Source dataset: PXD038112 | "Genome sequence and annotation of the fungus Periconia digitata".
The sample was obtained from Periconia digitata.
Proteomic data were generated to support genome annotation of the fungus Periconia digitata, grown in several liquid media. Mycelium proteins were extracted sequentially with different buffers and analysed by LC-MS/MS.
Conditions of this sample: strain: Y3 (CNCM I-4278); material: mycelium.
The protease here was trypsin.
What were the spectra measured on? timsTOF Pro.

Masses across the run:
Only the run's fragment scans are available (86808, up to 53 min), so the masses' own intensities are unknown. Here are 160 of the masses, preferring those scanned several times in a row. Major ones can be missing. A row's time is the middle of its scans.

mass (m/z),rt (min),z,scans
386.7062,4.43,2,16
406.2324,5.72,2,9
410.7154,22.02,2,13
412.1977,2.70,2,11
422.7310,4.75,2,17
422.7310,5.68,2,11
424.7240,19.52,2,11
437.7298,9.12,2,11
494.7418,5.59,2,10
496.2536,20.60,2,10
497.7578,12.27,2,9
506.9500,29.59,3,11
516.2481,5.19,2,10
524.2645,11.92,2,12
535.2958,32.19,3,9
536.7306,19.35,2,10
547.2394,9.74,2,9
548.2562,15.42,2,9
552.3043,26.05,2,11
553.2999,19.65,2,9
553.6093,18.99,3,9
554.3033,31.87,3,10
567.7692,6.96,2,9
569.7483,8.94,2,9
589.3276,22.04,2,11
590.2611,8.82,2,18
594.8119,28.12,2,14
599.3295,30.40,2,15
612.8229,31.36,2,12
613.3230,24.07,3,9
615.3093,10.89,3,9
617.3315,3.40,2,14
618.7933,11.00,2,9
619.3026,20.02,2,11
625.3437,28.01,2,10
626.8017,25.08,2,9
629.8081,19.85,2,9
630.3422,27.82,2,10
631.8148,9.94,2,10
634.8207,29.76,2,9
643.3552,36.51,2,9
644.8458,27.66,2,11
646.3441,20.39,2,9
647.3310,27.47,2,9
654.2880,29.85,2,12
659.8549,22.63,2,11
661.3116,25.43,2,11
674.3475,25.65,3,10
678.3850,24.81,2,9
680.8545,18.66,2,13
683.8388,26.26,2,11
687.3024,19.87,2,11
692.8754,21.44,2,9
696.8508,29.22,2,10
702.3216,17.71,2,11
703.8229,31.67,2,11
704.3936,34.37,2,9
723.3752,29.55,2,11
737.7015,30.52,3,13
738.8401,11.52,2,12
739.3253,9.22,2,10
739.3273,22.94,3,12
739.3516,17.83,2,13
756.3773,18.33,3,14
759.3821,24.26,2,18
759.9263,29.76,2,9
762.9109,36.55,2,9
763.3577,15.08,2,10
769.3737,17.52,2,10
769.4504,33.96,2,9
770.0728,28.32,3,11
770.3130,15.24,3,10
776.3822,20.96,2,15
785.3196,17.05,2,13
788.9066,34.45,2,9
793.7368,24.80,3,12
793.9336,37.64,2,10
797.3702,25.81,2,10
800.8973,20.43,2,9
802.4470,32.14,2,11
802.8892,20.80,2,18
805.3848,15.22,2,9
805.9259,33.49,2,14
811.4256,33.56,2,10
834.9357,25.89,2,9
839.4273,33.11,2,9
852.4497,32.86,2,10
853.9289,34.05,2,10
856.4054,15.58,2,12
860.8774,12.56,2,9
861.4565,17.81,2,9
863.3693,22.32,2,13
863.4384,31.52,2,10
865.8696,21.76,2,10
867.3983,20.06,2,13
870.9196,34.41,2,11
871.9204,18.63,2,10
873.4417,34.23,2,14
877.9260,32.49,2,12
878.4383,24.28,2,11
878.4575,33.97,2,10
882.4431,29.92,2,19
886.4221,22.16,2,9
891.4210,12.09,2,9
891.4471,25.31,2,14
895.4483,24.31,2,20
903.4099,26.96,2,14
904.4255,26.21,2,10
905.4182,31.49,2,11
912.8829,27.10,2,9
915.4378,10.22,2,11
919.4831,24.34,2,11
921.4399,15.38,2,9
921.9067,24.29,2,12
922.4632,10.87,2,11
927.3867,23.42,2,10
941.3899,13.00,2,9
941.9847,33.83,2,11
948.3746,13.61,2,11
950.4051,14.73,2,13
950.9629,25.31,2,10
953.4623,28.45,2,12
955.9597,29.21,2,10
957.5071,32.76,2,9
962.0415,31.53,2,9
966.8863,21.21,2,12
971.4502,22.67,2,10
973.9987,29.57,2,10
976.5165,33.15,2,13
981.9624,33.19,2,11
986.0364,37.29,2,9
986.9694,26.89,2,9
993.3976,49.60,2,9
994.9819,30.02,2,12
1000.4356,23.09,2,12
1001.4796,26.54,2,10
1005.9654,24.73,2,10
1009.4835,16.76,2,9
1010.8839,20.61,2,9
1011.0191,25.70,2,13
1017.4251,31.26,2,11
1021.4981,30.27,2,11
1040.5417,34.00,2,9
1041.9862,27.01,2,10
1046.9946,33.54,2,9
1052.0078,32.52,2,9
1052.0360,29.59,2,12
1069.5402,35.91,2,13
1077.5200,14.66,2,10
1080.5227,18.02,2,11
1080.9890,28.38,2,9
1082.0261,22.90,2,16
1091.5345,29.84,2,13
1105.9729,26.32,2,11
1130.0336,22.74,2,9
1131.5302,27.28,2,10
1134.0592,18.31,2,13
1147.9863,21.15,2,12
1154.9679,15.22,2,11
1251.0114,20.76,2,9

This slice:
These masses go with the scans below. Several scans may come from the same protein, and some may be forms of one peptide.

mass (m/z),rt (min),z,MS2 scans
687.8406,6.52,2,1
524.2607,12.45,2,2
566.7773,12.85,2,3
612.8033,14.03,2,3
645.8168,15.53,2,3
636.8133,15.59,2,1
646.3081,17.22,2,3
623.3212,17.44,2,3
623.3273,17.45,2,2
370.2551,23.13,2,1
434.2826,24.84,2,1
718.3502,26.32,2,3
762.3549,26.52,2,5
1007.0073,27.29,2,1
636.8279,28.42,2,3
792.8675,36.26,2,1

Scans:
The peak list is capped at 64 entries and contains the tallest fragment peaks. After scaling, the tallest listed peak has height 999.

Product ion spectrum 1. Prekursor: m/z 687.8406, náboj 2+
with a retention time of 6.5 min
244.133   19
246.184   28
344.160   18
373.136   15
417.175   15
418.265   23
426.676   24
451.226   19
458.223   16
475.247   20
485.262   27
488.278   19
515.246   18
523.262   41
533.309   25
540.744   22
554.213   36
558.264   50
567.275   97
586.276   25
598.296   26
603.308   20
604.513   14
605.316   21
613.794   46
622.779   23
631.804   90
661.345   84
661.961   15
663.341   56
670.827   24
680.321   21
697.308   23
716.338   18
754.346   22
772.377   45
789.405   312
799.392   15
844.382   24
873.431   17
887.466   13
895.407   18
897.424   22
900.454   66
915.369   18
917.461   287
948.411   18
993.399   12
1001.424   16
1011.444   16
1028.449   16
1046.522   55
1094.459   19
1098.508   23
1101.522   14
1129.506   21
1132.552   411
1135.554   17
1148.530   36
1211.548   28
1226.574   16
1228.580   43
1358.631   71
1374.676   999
Candidate: LESQQQENATVK - 0.99
Peak annotations: 246.18 y2 | 418.27 y4 | 458.22 b4 | 523.26 y9^2 | 558.26 y10-NH3^2 | 586.28 b5 | 622.78 y11-NH3^2 | 661.35 y6 | 697.31 b6-NH3 | 772.38 y7-NH3 | 789.41 y7 | 900.45 y8-NH3 | 917.46 y8 | 1011.44 b9-NH3 | 1028.45 b9 | 1129.51 b10 | 1132.55 y10 | 1211.55 b11-NH3 | 1228.58 b11 | 1374.68 prec

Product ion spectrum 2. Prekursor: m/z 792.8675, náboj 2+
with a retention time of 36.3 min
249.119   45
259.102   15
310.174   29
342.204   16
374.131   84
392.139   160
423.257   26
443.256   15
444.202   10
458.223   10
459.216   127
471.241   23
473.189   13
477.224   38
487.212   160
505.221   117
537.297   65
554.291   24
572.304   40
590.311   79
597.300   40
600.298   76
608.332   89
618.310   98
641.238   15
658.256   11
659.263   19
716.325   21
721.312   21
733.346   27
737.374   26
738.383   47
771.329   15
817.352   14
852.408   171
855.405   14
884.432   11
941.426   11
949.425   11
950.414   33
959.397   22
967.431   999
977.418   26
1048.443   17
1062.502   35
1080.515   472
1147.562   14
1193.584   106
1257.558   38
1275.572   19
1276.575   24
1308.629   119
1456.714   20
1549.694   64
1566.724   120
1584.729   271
Candidate: EFDLLDDEANIYK - 0.99
Peak annotations: 249.12 a2 | 259.10 b2-H2O | 310.17 y2 | 374.13 b3-H2O | 392.14 b3 | 423.26 y3 | 487.21 b4-H2O | 505.22 b4 | 537.30 y4 | 590.31 a5 | 597.30 y10^2 | 600.30 b5-H2O | 608.33 y5 | 618.31 b5 | 733.35 b6 | 737.37 y6 | 852.41 y7 | 949.43 y8-H2O | 950.41 y8-NH3 | 959.40 b8-H2O | 967.43 y8 | 977.42 b8 | 1048.44 b9 | 1062.50 y9-H2O | 1080.52 y9 | 1193.58 y10 | 1257.56 b11-H2O | 1275.57 b11 | 1276.58 b11 M+1 | 1308.63 y11 | 1584.73 prec

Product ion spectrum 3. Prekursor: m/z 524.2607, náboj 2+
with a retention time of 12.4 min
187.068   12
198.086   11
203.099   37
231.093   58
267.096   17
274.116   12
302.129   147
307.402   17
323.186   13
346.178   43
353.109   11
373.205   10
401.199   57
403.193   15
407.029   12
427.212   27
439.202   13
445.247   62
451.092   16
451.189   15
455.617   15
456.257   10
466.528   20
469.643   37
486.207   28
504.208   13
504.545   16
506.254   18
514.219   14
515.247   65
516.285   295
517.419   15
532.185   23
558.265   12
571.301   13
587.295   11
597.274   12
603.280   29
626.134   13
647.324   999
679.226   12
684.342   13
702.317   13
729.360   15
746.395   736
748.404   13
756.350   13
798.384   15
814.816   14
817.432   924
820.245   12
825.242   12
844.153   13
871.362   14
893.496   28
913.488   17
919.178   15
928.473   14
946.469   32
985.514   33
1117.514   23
Candidate: TEAVMAVNGR - 0.99
Peak annotations: 203.10 a2 | 231.09 b2 | 302.13 b3 | 346.18 y3 | 373.21 a4 | 401.20 b4 | 445.25 y4 | 514.22 b5-H2O | 515.25 prec-H2O^2 | 516.29 y5 | 603.28 b6 | 647.32 y6 | 684.34 b7-H2O | 729.36 y7-NH3 | 746.40 y7 | 798.38 b8-H2O | 817.43 y8 | 928.47 y9-H2O | 946.47 y9

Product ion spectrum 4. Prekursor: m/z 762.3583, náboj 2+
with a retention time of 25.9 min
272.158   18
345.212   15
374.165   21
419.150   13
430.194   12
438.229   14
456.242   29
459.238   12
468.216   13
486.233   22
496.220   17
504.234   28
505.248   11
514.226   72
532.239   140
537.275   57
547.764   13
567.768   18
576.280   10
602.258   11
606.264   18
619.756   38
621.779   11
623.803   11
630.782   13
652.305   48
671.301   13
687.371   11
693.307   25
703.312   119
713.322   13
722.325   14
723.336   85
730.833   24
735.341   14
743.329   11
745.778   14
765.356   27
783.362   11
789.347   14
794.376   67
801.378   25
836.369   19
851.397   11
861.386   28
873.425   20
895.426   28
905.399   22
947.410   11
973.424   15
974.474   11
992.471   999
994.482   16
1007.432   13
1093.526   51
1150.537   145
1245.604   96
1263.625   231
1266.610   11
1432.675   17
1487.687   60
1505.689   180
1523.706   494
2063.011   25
Candidate: EMLGTPTAADGGFTR - 0.99
Peak annotations: 272.16 int LGT | 374.17 b3 | 514.23 b5-H2O | 532.24 b5 | 537.28 y5 | 623.80 y13-NH3^2 | 652.31 y6 | 723.34 y7 | 783.36 b8-H2O | 794.38 y8 | 801.38 b8 | 895.43 y9 | 974.47 y10-H2O | 992.47 y10 | 1093.53 y11 | 1150.54 y12 | 1245.60 y13-H2O | 1263.63 y13 | 1523.71 prec

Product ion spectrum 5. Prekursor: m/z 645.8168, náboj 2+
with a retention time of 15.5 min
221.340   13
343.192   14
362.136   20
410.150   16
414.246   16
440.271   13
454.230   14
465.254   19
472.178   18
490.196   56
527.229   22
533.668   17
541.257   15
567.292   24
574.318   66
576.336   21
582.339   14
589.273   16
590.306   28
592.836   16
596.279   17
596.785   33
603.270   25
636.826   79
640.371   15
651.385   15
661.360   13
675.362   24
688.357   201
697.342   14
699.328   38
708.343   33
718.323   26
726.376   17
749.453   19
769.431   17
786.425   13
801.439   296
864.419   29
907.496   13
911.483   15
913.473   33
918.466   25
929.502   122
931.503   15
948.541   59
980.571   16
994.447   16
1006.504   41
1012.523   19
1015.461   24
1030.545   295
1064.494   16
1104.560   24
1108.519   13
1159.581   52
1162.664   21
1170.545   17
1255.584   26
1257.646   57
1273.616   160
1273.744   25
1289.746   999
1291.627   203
Candidate: METQINGIQEK - 0.99
Peak annotations: 362.14 b3 | 465.25 y8^2 | 472.18 b4-H2O | 490.20 b4 | 574.32 y5 | 603.27 b5 | 688.36 y6 | 801.44 y7 | 911.48 y8-H2O | 929.50 y8 | 1012.52 y9-H2O | 1030.55 y9 | 1159.58 y10

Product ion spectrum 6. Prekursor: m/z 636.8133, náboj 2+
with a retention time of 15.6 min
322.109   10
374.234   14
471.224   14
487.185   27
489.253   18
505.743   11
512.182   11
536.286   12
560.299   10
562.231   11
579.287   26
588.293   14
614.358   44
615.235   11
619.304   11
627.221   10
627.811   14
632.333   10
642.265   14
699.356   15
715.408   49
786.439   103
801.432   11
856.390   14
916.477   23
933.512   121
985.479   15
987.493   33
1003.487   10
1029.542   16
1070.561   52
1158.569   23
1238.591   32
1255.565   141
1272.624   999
Candidate: DSHFATTLPQR - 0.99
Peak annotations: 322.11 b3-H2O | 487.19 b4 | 614.36 y5 | 627.81 prec-H2O^2 | 715.41 y6 | 786.44 y7 | 916.48 y8-NH3 | 933.51 y8 | 1070.56 y9 | 1272.62 prec

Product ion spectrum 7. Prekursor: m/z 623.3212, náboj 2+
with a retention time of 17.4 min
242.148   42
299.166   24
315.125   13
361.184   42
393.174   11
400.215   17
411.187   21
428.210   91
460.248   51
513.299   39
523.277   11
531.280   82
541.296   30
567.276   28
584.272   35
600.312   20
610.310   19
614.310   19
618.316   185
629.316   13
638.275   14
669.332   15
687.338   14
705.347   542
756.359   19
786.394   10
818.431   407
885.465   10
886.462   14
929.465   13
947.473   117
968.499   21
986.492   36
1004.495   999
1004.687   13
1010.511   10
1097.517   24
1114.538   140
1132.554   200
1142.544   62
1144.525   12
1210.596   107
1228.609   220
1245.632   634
Candidate: LQGELSSAVEGR - 0.99
Peak annotations: 242.15 b2 | 299.17 b3 | 315.13 int QGE | 361.18 y3 | 400.22 a4 | 411.19 b4-NH3 | 428.21 b4 | 460.25 y4 | 513.30 a5 | 531.28 y5 | 541.30 b5 | 600.31 y6-H2O | 610.31 b6-H2O | 614.31 prec-H2O^2 | 618.32 y6 | 687.34 y7-H2O | 705.35 y7 | 786.39 b8 | 818.43 y8 | 885.47 b9 | 929.47 y9-H2O | 947.47 y9 | 986.49 y10-H2O | 1004.50 y10 | 1114.54 y11-H2O | 1132.55 y11 | 1245.63 prec

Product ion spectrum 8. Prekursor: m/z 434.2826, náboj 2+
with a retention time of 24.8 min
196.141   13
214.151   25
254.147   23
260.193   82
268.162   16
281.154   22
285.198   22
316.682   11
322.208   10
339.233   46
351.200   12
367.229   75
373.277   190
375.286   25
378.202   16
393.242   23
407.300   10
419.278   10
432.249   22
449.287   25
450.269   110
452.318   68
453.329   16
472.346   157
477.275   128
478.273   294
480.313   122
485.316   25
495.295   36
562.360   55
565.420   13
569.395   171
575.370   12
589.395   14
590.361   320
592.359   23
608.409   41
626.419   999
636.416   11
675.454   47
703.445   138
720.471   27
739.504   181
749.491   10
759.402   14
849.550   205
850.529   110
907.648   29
Candidate: QIGPVLLK - 0.99
Peak annotations: 214.15 a2 | 254.15 int GPV | 260.19 y2 | 268.16 int IGP | 281.15 b3-H2O | 285.20 y5^2 | 367.23 int IGPV | 373.28 y3 | 472.35 y4 | 477.28 b5-H2O | 478.27 b5-NH3 | 495.30 b5 | 569.40 y5 | 590.36 b6-H2O | 626.42 y6 | 703.45 b7-H2O | 739.50 y7

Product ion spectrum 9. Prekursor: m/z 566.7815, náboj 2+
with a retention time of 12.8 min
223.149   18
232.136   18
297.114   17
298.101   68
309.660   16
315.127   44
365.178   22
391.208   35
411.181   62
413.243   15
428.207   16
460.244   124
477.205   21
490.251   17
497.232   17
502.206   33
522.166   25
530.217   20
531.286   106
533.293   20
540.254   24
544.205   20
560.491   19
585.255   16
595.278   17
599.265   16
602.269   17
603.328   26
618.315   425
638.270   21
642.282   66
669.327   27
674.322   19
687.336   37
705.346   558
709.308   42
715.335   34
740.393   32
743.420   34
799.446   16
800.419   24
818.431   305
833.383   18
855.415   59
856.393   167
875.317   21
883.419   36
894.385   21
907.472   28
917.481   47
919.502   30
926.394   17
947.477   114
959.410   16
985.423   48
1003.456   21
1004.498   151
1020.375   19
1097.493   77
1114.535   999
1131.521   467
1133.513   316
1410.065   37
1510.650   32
Compared with scan 7, this peptide measures about 113.08 Da lighter. Shared peaks include scan 7's y4, y5, y6, y7, y8, y9 and y10. Moved by the same mass: scan 7's b4 to 315.13 (b3 here), b5 to 428.21 (b4 here).
Candidate: QGELSSAVEGR - 0.99
Peak annotations: 232.14 y2 | 297.11 b3-H2O | 298.10 b3-NH3 | 309.66 y6^2 | 315.13 b3 | 411.18 b4-NH3 | 428.21 b4 | 460.24 y4 | 497.23 b5-H2O | 531.29 y5 | 585.26 b6-NH3 | 602.27 b6 | 618.32 y6 | 687.34 y7-H2O | 705.35 y7 | 800.42 y8-H2O | 818.43 y8 | 883.42 b9-H2O | 947.48 y9 | 1004.50 y10

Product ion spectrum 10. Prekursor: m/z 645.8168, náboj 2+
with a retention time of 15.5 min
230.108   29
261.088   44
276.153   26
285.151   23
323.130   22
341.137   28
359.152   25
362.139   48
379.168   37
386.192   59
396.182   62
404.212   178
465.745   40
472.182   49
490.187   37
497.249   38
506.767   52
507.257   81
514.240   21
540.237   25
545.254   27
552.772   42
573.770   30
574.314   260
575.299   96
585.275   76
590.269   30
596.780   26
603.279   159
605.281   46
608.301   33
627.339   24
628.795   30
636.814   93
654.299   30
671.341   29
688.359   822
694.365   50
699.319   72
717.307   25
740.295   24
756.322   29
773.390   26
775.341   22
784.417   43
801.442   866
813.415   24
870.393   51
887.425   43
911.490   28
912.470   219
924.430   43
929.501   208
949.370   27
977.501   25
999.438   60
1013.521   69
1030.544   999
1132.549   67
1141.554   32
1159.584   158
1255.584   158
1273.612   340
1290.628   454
The same precursor as scan 5 and at about the same time. The peaks in common include that scan's b4, b5, y5, y6, y7, y8, y9 and y10.
Candidate: METQINGIQEK - 0.99
Peak annotations: 261.09 b2 | 276.15 y2 | 359.15 int ETQ | 362.14 b3 | 404.21 y3 | 472.18 b4-H2O | 490.19 b4 | 506.77 y9-H2O^2 | 507.26 y9-NH3^2 | 574.31 y5 | 585.28 b5-H2O | 603.28 b5 | 636.81 prec-H2O^2 | 671.34 y6-NH3 | 688.36 y6 | 699.32 b6-H2O | 717.31 b6 | 756.32 b7-H2O | 784.42 y7-NH3 | 801.44 y7 | 870.39 b8-NH3 | 887.43 b8 | 911.49 y8-H2O | 912.47 y8-NH3 | 929.50 y8 | 1013.52 y9-NH3 | 1030.54 y9 | 1159.58 y10 | 1290.63 prec

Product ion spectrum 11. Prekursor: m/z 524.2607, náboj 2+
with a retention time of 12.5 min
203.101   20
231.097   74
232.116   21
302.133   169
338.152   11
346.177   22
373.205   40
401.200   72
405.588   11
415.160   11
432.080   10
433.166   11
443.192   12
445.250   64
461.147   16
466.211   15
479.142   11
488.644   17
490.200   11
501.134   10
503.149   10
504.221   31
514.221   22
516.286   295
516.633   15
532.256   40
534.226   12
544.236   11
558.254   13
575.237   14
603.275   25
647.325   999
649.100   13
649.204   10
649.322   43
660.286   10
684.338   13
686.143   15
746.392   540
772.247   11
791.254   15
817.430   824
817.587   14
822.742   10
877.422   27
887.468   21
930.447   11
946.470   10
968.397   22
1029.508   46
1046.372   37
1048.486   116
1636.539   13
The same precursor as scan 3 and at about the same time. The peaks in common include that scan's b6, y3, y4, y5, y6, y7, y8 and y9.
Candidate: TEAVMAVNGR - 0.99
Peak annotations: 203.10 a2 | 231.10 b2 | 302.13 b3 | 346.18 y3 | 373.21 a4 | 401.20 b4 | 445.25 y4 | 516.29 y5 | 603.28 b6 | 647.33 y6 | 684.34 b7-H2O | 746.39 y7 | 817.43 y8 | 946.47 y9

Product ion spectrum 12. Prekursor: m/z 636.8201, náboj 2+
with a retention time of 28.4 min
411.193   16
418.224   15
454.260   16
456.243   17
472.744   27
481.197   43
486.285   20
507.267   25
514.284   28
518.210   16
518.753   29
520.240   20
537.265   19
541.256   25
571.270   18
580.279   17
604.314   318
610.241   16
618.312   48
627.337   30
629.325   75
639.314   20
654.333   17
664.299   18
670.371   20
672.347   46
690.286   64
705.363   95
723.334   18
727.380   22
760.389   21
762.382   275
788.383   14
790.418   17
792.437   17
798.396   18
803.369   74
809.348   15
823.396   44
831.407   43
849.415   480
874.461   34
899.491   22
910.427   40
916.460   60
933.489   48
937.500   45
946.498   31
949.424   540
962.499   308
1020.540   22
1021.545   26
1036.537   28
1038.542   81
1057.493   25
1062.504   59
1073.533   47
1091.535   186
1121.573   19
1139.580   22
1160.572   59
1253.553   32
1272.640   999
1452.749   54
Candidate: LPIPELESSC(+57.02)K - 0.90
Peak annotations: 481.20 y4 | 571.27 y10-H2O^2 | 580.28 y10^2 | 610.24 y5 | 723.33 y6 | 792.44 b7 | 949.42 y8 | 1062.50 y9 | 1272.64 prec

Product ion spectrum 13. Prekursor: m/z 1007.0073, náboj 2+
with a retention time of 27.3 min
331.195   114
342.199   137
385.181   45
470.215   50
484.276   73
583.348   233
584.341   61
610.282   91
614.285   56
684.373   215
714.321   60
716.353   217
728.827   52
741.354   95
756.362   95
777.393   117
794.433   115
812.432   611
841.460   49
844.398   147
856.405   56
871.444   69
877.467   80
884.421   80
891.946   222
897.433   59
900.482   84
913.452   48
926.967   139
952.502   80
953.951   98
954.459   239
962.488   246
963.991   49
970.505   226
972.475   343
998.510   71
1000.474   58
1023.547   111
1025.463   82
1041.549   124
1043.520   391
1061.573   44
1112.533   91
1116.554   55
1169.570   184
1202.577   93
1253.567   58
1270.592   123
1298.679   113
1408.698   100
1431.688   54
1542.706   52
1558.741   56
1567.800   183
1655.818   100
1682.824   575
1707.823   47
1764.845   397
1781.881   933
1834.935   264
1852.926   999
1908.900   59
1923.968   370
Candidate: VEIIQTQSAAQQQQEVAAA - 0.99
Peak annotations: 331.20 y4 | 342.20 b3 | 385.18 int QQQ | 484.28 int EIIQ | 583.35 b5 | 716.35 y7 | 794.43 b7-H2O | 812.43 b7 | 844.40 y8 | 952.50 b9-H2O | 954.46 y9-H2O | 970.51 b9 | 972.48 y9 | 998.51 prec-NH3^2 | 1023.55 b10-H2O | 1041.55 b10 | 1043.52 y10 | 1408.70 b13-NH3 | 1558.74 y15 | 1682.82 b15 | 1764.85 b16-NH3 | 1781.88 b16 | 1834.94 b17-H2O | 1852.93 b17 | 1923.97 b18

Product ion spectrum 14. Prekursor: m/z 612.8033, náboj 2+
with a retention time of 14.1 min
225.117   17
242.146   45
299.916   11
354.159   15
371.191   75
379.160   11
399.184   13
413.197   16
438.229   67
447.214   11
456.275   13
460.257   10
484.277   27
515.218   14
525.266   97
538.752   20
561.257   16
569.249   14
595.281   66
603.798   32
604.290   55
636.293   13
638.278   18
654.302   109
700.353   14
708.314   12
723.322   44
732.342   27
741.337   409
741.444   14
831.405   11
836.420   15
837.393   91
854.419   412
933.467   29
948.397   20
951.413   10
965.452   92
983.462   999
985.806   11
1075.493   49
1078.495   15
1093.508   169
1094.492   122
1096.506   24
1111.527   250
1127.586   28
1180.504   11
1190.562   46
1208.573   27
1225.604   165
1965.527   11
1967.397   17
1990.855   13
Candidate: LQELSESYQK - 0.99
Peak annotations: 242.15 b2 | 354.16 b3-NH3 | 371.19 b3 | 379.16 int SYQ | 438.23 y3 | 484.28 b4 | 525.27 y4 | 603.80 prec-H2O^2 | 604.29 prec-NH3^2 | 636.29 y5-H2O | 654.30 y5 | 700.35 b6 | 723.32 y6-H2O | 741.34 y6 | 836.42 y7-H2O | 837.39 y7-NH3 | 854.42 y7 | 965.45 y8-H2O | 983.46 y8 | 1078.50 b9 | 1093.51 y9-H2O | 1094.49 y9-NH3 | 1111.53 y9

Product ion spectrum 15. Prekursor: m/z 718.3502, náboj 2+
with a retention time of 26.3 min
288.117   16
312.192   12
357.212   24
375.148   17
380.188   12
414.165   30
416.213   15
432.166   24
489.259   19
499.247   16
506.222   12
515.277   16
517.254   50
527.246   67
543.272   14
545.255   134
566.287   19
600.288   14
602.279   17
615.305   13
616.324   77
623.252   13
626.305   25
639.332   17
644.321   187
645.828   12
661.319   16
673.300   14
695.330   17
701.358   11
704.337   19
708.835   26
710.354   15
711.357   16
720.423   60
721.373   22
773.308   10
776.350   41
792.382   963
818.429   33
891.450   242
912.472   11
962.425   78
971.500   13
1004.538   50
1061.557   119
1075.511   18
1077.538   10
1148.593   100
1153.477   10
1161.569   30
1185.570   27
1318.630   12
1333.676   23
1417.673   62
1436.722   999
Candidate: TGESGLVPEEYVR - 0.99
Peak annotations: 288.12 b3 | 357.21 int SGLV | 375.15 b4 | 432.17 b5 | 517.25 a6 | 527.25 b6-H2O | 545.26 b6 | 566.29 y4 | 616.32 a7 | 626.31 b7-H2O | 644.32 b7 | 695.33 y5 | 792.38 y6 | 891.45 y7 | 1004.54 y8 | 1061.56 y9 | 1148.59 y10

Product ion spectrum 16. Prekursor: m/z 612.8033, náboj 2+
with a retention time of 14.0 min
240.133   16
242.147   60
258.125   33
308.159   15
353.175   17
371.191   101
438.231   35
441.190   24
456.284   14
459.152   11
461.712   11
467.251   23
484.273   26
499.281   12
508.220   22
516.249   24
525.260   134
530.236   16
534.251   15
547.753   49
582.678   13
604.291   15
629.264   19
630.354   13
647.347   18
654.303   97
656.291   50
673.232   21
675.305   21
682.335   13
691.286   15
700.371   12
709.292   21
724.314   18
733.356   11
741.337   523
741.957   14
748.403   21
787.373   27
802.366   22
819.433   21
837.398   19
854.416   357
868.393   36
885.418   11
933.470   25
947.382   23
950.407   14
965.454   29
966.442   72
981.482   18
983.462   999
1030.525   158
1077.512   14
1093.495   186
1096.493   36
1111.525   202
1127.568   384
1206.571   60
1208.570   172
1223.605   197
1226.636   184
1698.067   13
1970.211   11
Same precursor as scan 14 and at about the same time. The peaks in common include that scan's b4, y3, y4, y5, y6, y7, y8 and y9.
Candidate: LQELSESYQK - 0.99
Peak annotations: 242.15 b2 | 353.18 b3-H2O | 371.19 b3 | 438.23 y3 | 467.25 b4-NH3 | 484.27 b4 | 525.26 y4 | 547.75 y9-NH3^2 | 604.29 prec-NH3^2 | 654.30 y5 | 682.34 b6-H2O | 724.31 y6-NH3 | 741.34 y6 | 787.37 b7 | 837.40 y7-NH3 | 854.42 y7 | 965.45 y8-H2O | 966.44 y8-NH3 | 983.46 y8 | 1093.50 y9-H2O | 1111.53 y9

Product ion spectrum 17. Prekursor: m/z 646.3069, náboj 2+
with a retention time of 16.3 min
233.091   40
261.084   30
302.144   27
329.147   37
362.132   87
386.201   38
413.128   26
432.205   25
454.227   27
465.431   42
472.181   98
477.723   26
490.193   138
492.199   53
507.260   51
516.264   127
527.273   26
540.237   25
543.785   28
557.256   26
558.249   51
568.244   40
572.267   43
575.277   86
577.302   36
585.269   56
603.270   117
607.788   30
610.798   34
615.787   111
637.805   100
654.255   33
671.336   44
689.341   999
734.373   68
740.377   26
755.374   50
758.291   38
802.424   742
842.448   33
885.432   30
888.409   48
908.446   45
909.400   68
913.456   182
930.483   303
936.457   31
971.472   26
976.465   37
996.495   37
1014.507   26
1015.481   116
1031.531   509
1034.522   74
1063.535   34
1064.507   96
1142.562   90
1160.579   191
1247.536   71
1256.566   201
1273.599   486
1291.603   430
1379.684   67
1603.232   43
Against scan 5, the neutral mass is about 0.98 Da heavier. Recurring here: that scan's b3, b4 and b5. Shifted by that mass: that scan's y6 to 689.34, y7 to 802.42, y8 to 930.48, y9 to 1031.53, y10 to 1160.58.
Candidate: METQIN(+0.98)GIQEK - 0.98
Peak annotations: 233.09 a2 | 261.08 b2 | 362.13 b3 | 386.20 y3-H2O | 472.18 b4-H2O | 490.19 b4 | 507.26 y9-H2O^2 | 516.26 y9^2 | 572.27 y10-NH3^2 | 575.28 a5 | 585.27 b5-H2O | 603.27 b5 | 637.81 prec-NH3^2 | 671.34 y6-H2O | 689.34 y6 | 758.29 b7-NH3 | 802.42 y7 | 888.41 b8 | 913.46 y8-NH3 | 930.48 y8 | 1014.51 y9-NH3 | 1031.53 y9 | 1142.56 y10-H2O | 1160.58 y10 | 1291.60 prec

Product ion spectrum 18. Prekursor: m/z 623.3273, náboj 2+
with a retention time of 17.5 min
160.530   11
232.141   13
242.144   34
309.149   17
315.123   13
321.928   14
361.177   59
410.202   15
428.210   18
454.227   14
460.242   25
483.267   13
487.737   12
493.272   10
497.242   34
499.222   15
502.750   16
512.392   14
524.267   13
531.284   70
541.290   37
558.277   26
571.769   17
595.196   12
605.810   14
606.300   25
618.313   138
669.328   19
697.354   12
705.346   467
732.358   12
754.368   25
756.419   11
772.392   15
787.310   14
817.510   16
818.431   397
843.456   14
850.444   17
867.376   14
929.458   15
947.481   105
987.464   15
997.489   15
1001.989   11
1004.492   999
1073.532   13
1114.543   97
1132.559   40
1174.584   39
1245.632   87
The same precursor as scan 7 and at about the same time. Recurring here: scan 7's y4, y5, y6, y7, y8, y9, y10 and y11.
Candidate: LQGELSSAVEGR - 0.90
Peak annotations: 232.14 y2 | 242.14 b2 | 361.18 y3 | 410.20 b4-H2O | 428.21 b4 | 460.24 y4 | 502.75 y10^2 | 524.27 b5-NH3 | 531.28 y5 | 541.29 b5 | 618.31 y6 | 697.35 b7-H2O | 705.35 y7 | 818.43 y8 | 929.46 y9-H2O | 947.48 y9 | 987.46 y10-NH3 | 997.49 b10-NH3 | 1004.49 y10 | 1114.54 y11-H2O | 1132.56 y11 | 1245.63 prec

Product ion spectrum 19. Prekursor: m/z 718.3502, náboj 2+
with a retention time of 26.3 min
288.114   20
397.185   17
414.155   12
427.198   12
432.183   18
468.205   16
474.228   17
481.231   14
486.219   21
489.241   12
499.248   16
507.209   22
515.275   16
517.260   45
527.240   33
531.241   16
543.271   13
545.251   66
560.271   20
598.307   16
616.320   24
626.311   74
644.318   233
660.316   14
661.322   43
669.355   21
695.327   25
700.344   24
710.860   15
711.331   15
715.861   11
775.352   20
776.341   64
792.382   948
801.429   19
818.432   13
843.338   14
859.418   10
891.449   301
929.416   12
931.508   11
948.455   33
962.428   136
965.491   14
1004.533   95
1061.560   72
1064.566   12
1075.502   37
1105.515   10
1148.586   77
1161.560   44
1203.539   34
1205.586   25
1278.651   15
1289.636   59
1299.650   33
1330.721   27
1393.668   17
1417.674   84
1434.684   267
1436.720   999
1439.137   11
Same precursor as scan 15 and at about the same time. The peaks in common include scan 15's b6, b7, y5, y6, y7, y8, y9 and y10.
Candidate: TGESGLVPEEYVR - 0.99
Peak annotations: 288.11 b3 | 414.16 b5-H2O | 517.26 a6 | 527.24 b6-H2O | 545.25 b6 | 616.32 a7 | 626.31 b7-H2O | 644.32 b7 | 695.33 y5 | 775.35 y6-NH3 | 792.38 y6 | 891.45 y7 | 1004.53 y8 | 1061.56 y9 | 1148.59 y10

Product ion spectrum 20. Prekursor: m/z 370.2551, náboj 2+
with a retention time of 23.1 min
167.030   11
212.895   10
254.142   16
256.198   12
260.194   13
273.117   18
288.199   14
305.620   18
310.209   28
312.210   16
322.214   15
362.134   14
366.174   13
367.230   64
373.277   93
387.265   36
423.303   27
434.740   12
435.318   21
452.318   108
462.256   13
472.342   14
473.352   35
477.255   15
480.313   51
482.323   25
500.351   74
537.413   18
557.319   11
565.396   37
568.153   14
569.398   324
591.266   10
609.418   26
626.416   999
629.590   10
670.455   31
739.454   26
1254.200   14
Compared with scan 8, this peptide measures about 128.05 Da lighter. Shared peaks include that scan's y2, y3, y4, y5 and y6. Shifted by that mass: that scan's b5 to 367.23 (b4 here).
Candidate: IGPVLLK - 0.99
Peak annotations: 260.19 y2 | 310.21 int PVL | 367.23 b4 | 373.28 y3 | 452.32 a5 | 472.34 y4 | 480.31 b5 | 569.40 y5 | 626.42 y6

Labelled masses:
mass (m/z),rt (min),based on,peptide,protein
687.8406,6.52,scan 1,LESQQQENATVK,Prefoldin subunit 6 (A0A9W4UMN3)
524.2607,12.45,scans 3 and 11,TEAVMAVNGR,Prefoldin subunit 6 (A0A9W4UMN3)
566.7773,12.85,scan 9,QGELSSAVEGR,Prefoldin subunit 6 (A0A9W4UMN3)
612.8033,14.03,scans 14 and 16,LQELSESYQK,Prefoldin subunit 6 (A0A9W4UMN3)
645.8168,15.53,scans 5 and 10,METQINGIQEK,Prefoldin subunit 6 (A0A9W4UMN3)
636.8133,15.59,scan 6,DSHFATTLPQR,SH3 domain-containing protein (A0A9W4UP80)
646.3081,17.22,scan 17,METQIN(+0.98)GIQEK,Prefoldin subunit 6 (A0A9W4UMN3)
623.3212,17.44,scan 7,LQGELSSAVEGR,Prefoldin subunit 6 (A0A9W4UMN3)
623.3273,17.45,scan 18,LQGELSSAVEGR,Prefoldin subunit 6 (A0A9W4UMN3)
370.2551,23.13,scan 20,IGPVLLK,Prefoldin subunit 6 (A0A9W4UMN3)
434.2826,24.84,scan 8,QIGPVLLK,Prefoldin subunit 6 (A0A9W4UMN3)
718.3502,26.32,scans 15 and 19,TGESGLVPEEYVR,SH3 domain-containing protein (A0A9W4UP80)
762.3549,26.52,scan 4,EMLGTPTAADGGFTR,SH3 domain-containing protein (A0A9W4UP80)
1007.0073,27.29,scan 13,VEIIQTQSAAQQQQEVAAA,Prefoldin subunit 6 (A0A9W4UMN3)
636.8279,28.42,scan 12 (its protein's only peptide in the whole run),LPIPELESSC(+57.02)K,Choline/carnitine acyltransferase domain-containing protein (A0A9W4XSI8) (rests on one peptide)
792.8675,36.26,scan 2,EFDLLDDEANIYK,Prefoldin subunit 6 (A0A9W4UMN3)

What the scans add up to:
- Scans 1, 2, 3, 5, 7, 8, 9, 10, 11, 13, 14, 16, 17, 18 and 20: 10 peptides of Prefoldin subunit 6 (PDIGIT_LOCUS11612, A0A9W4UMN3). These scans cover residues 8-29, 32-43, 45-65, 69-78, 89-99 and 105-123 of its 123 residues.
- Scans 4, 6, 15 and 19: 3 peptides of SH3 domain-containing protein (PDIGIT_LOCUS10974, A0A9W4UP80). These scans cover residues 265-275, 363-375 and 449-463 of its 500 residues.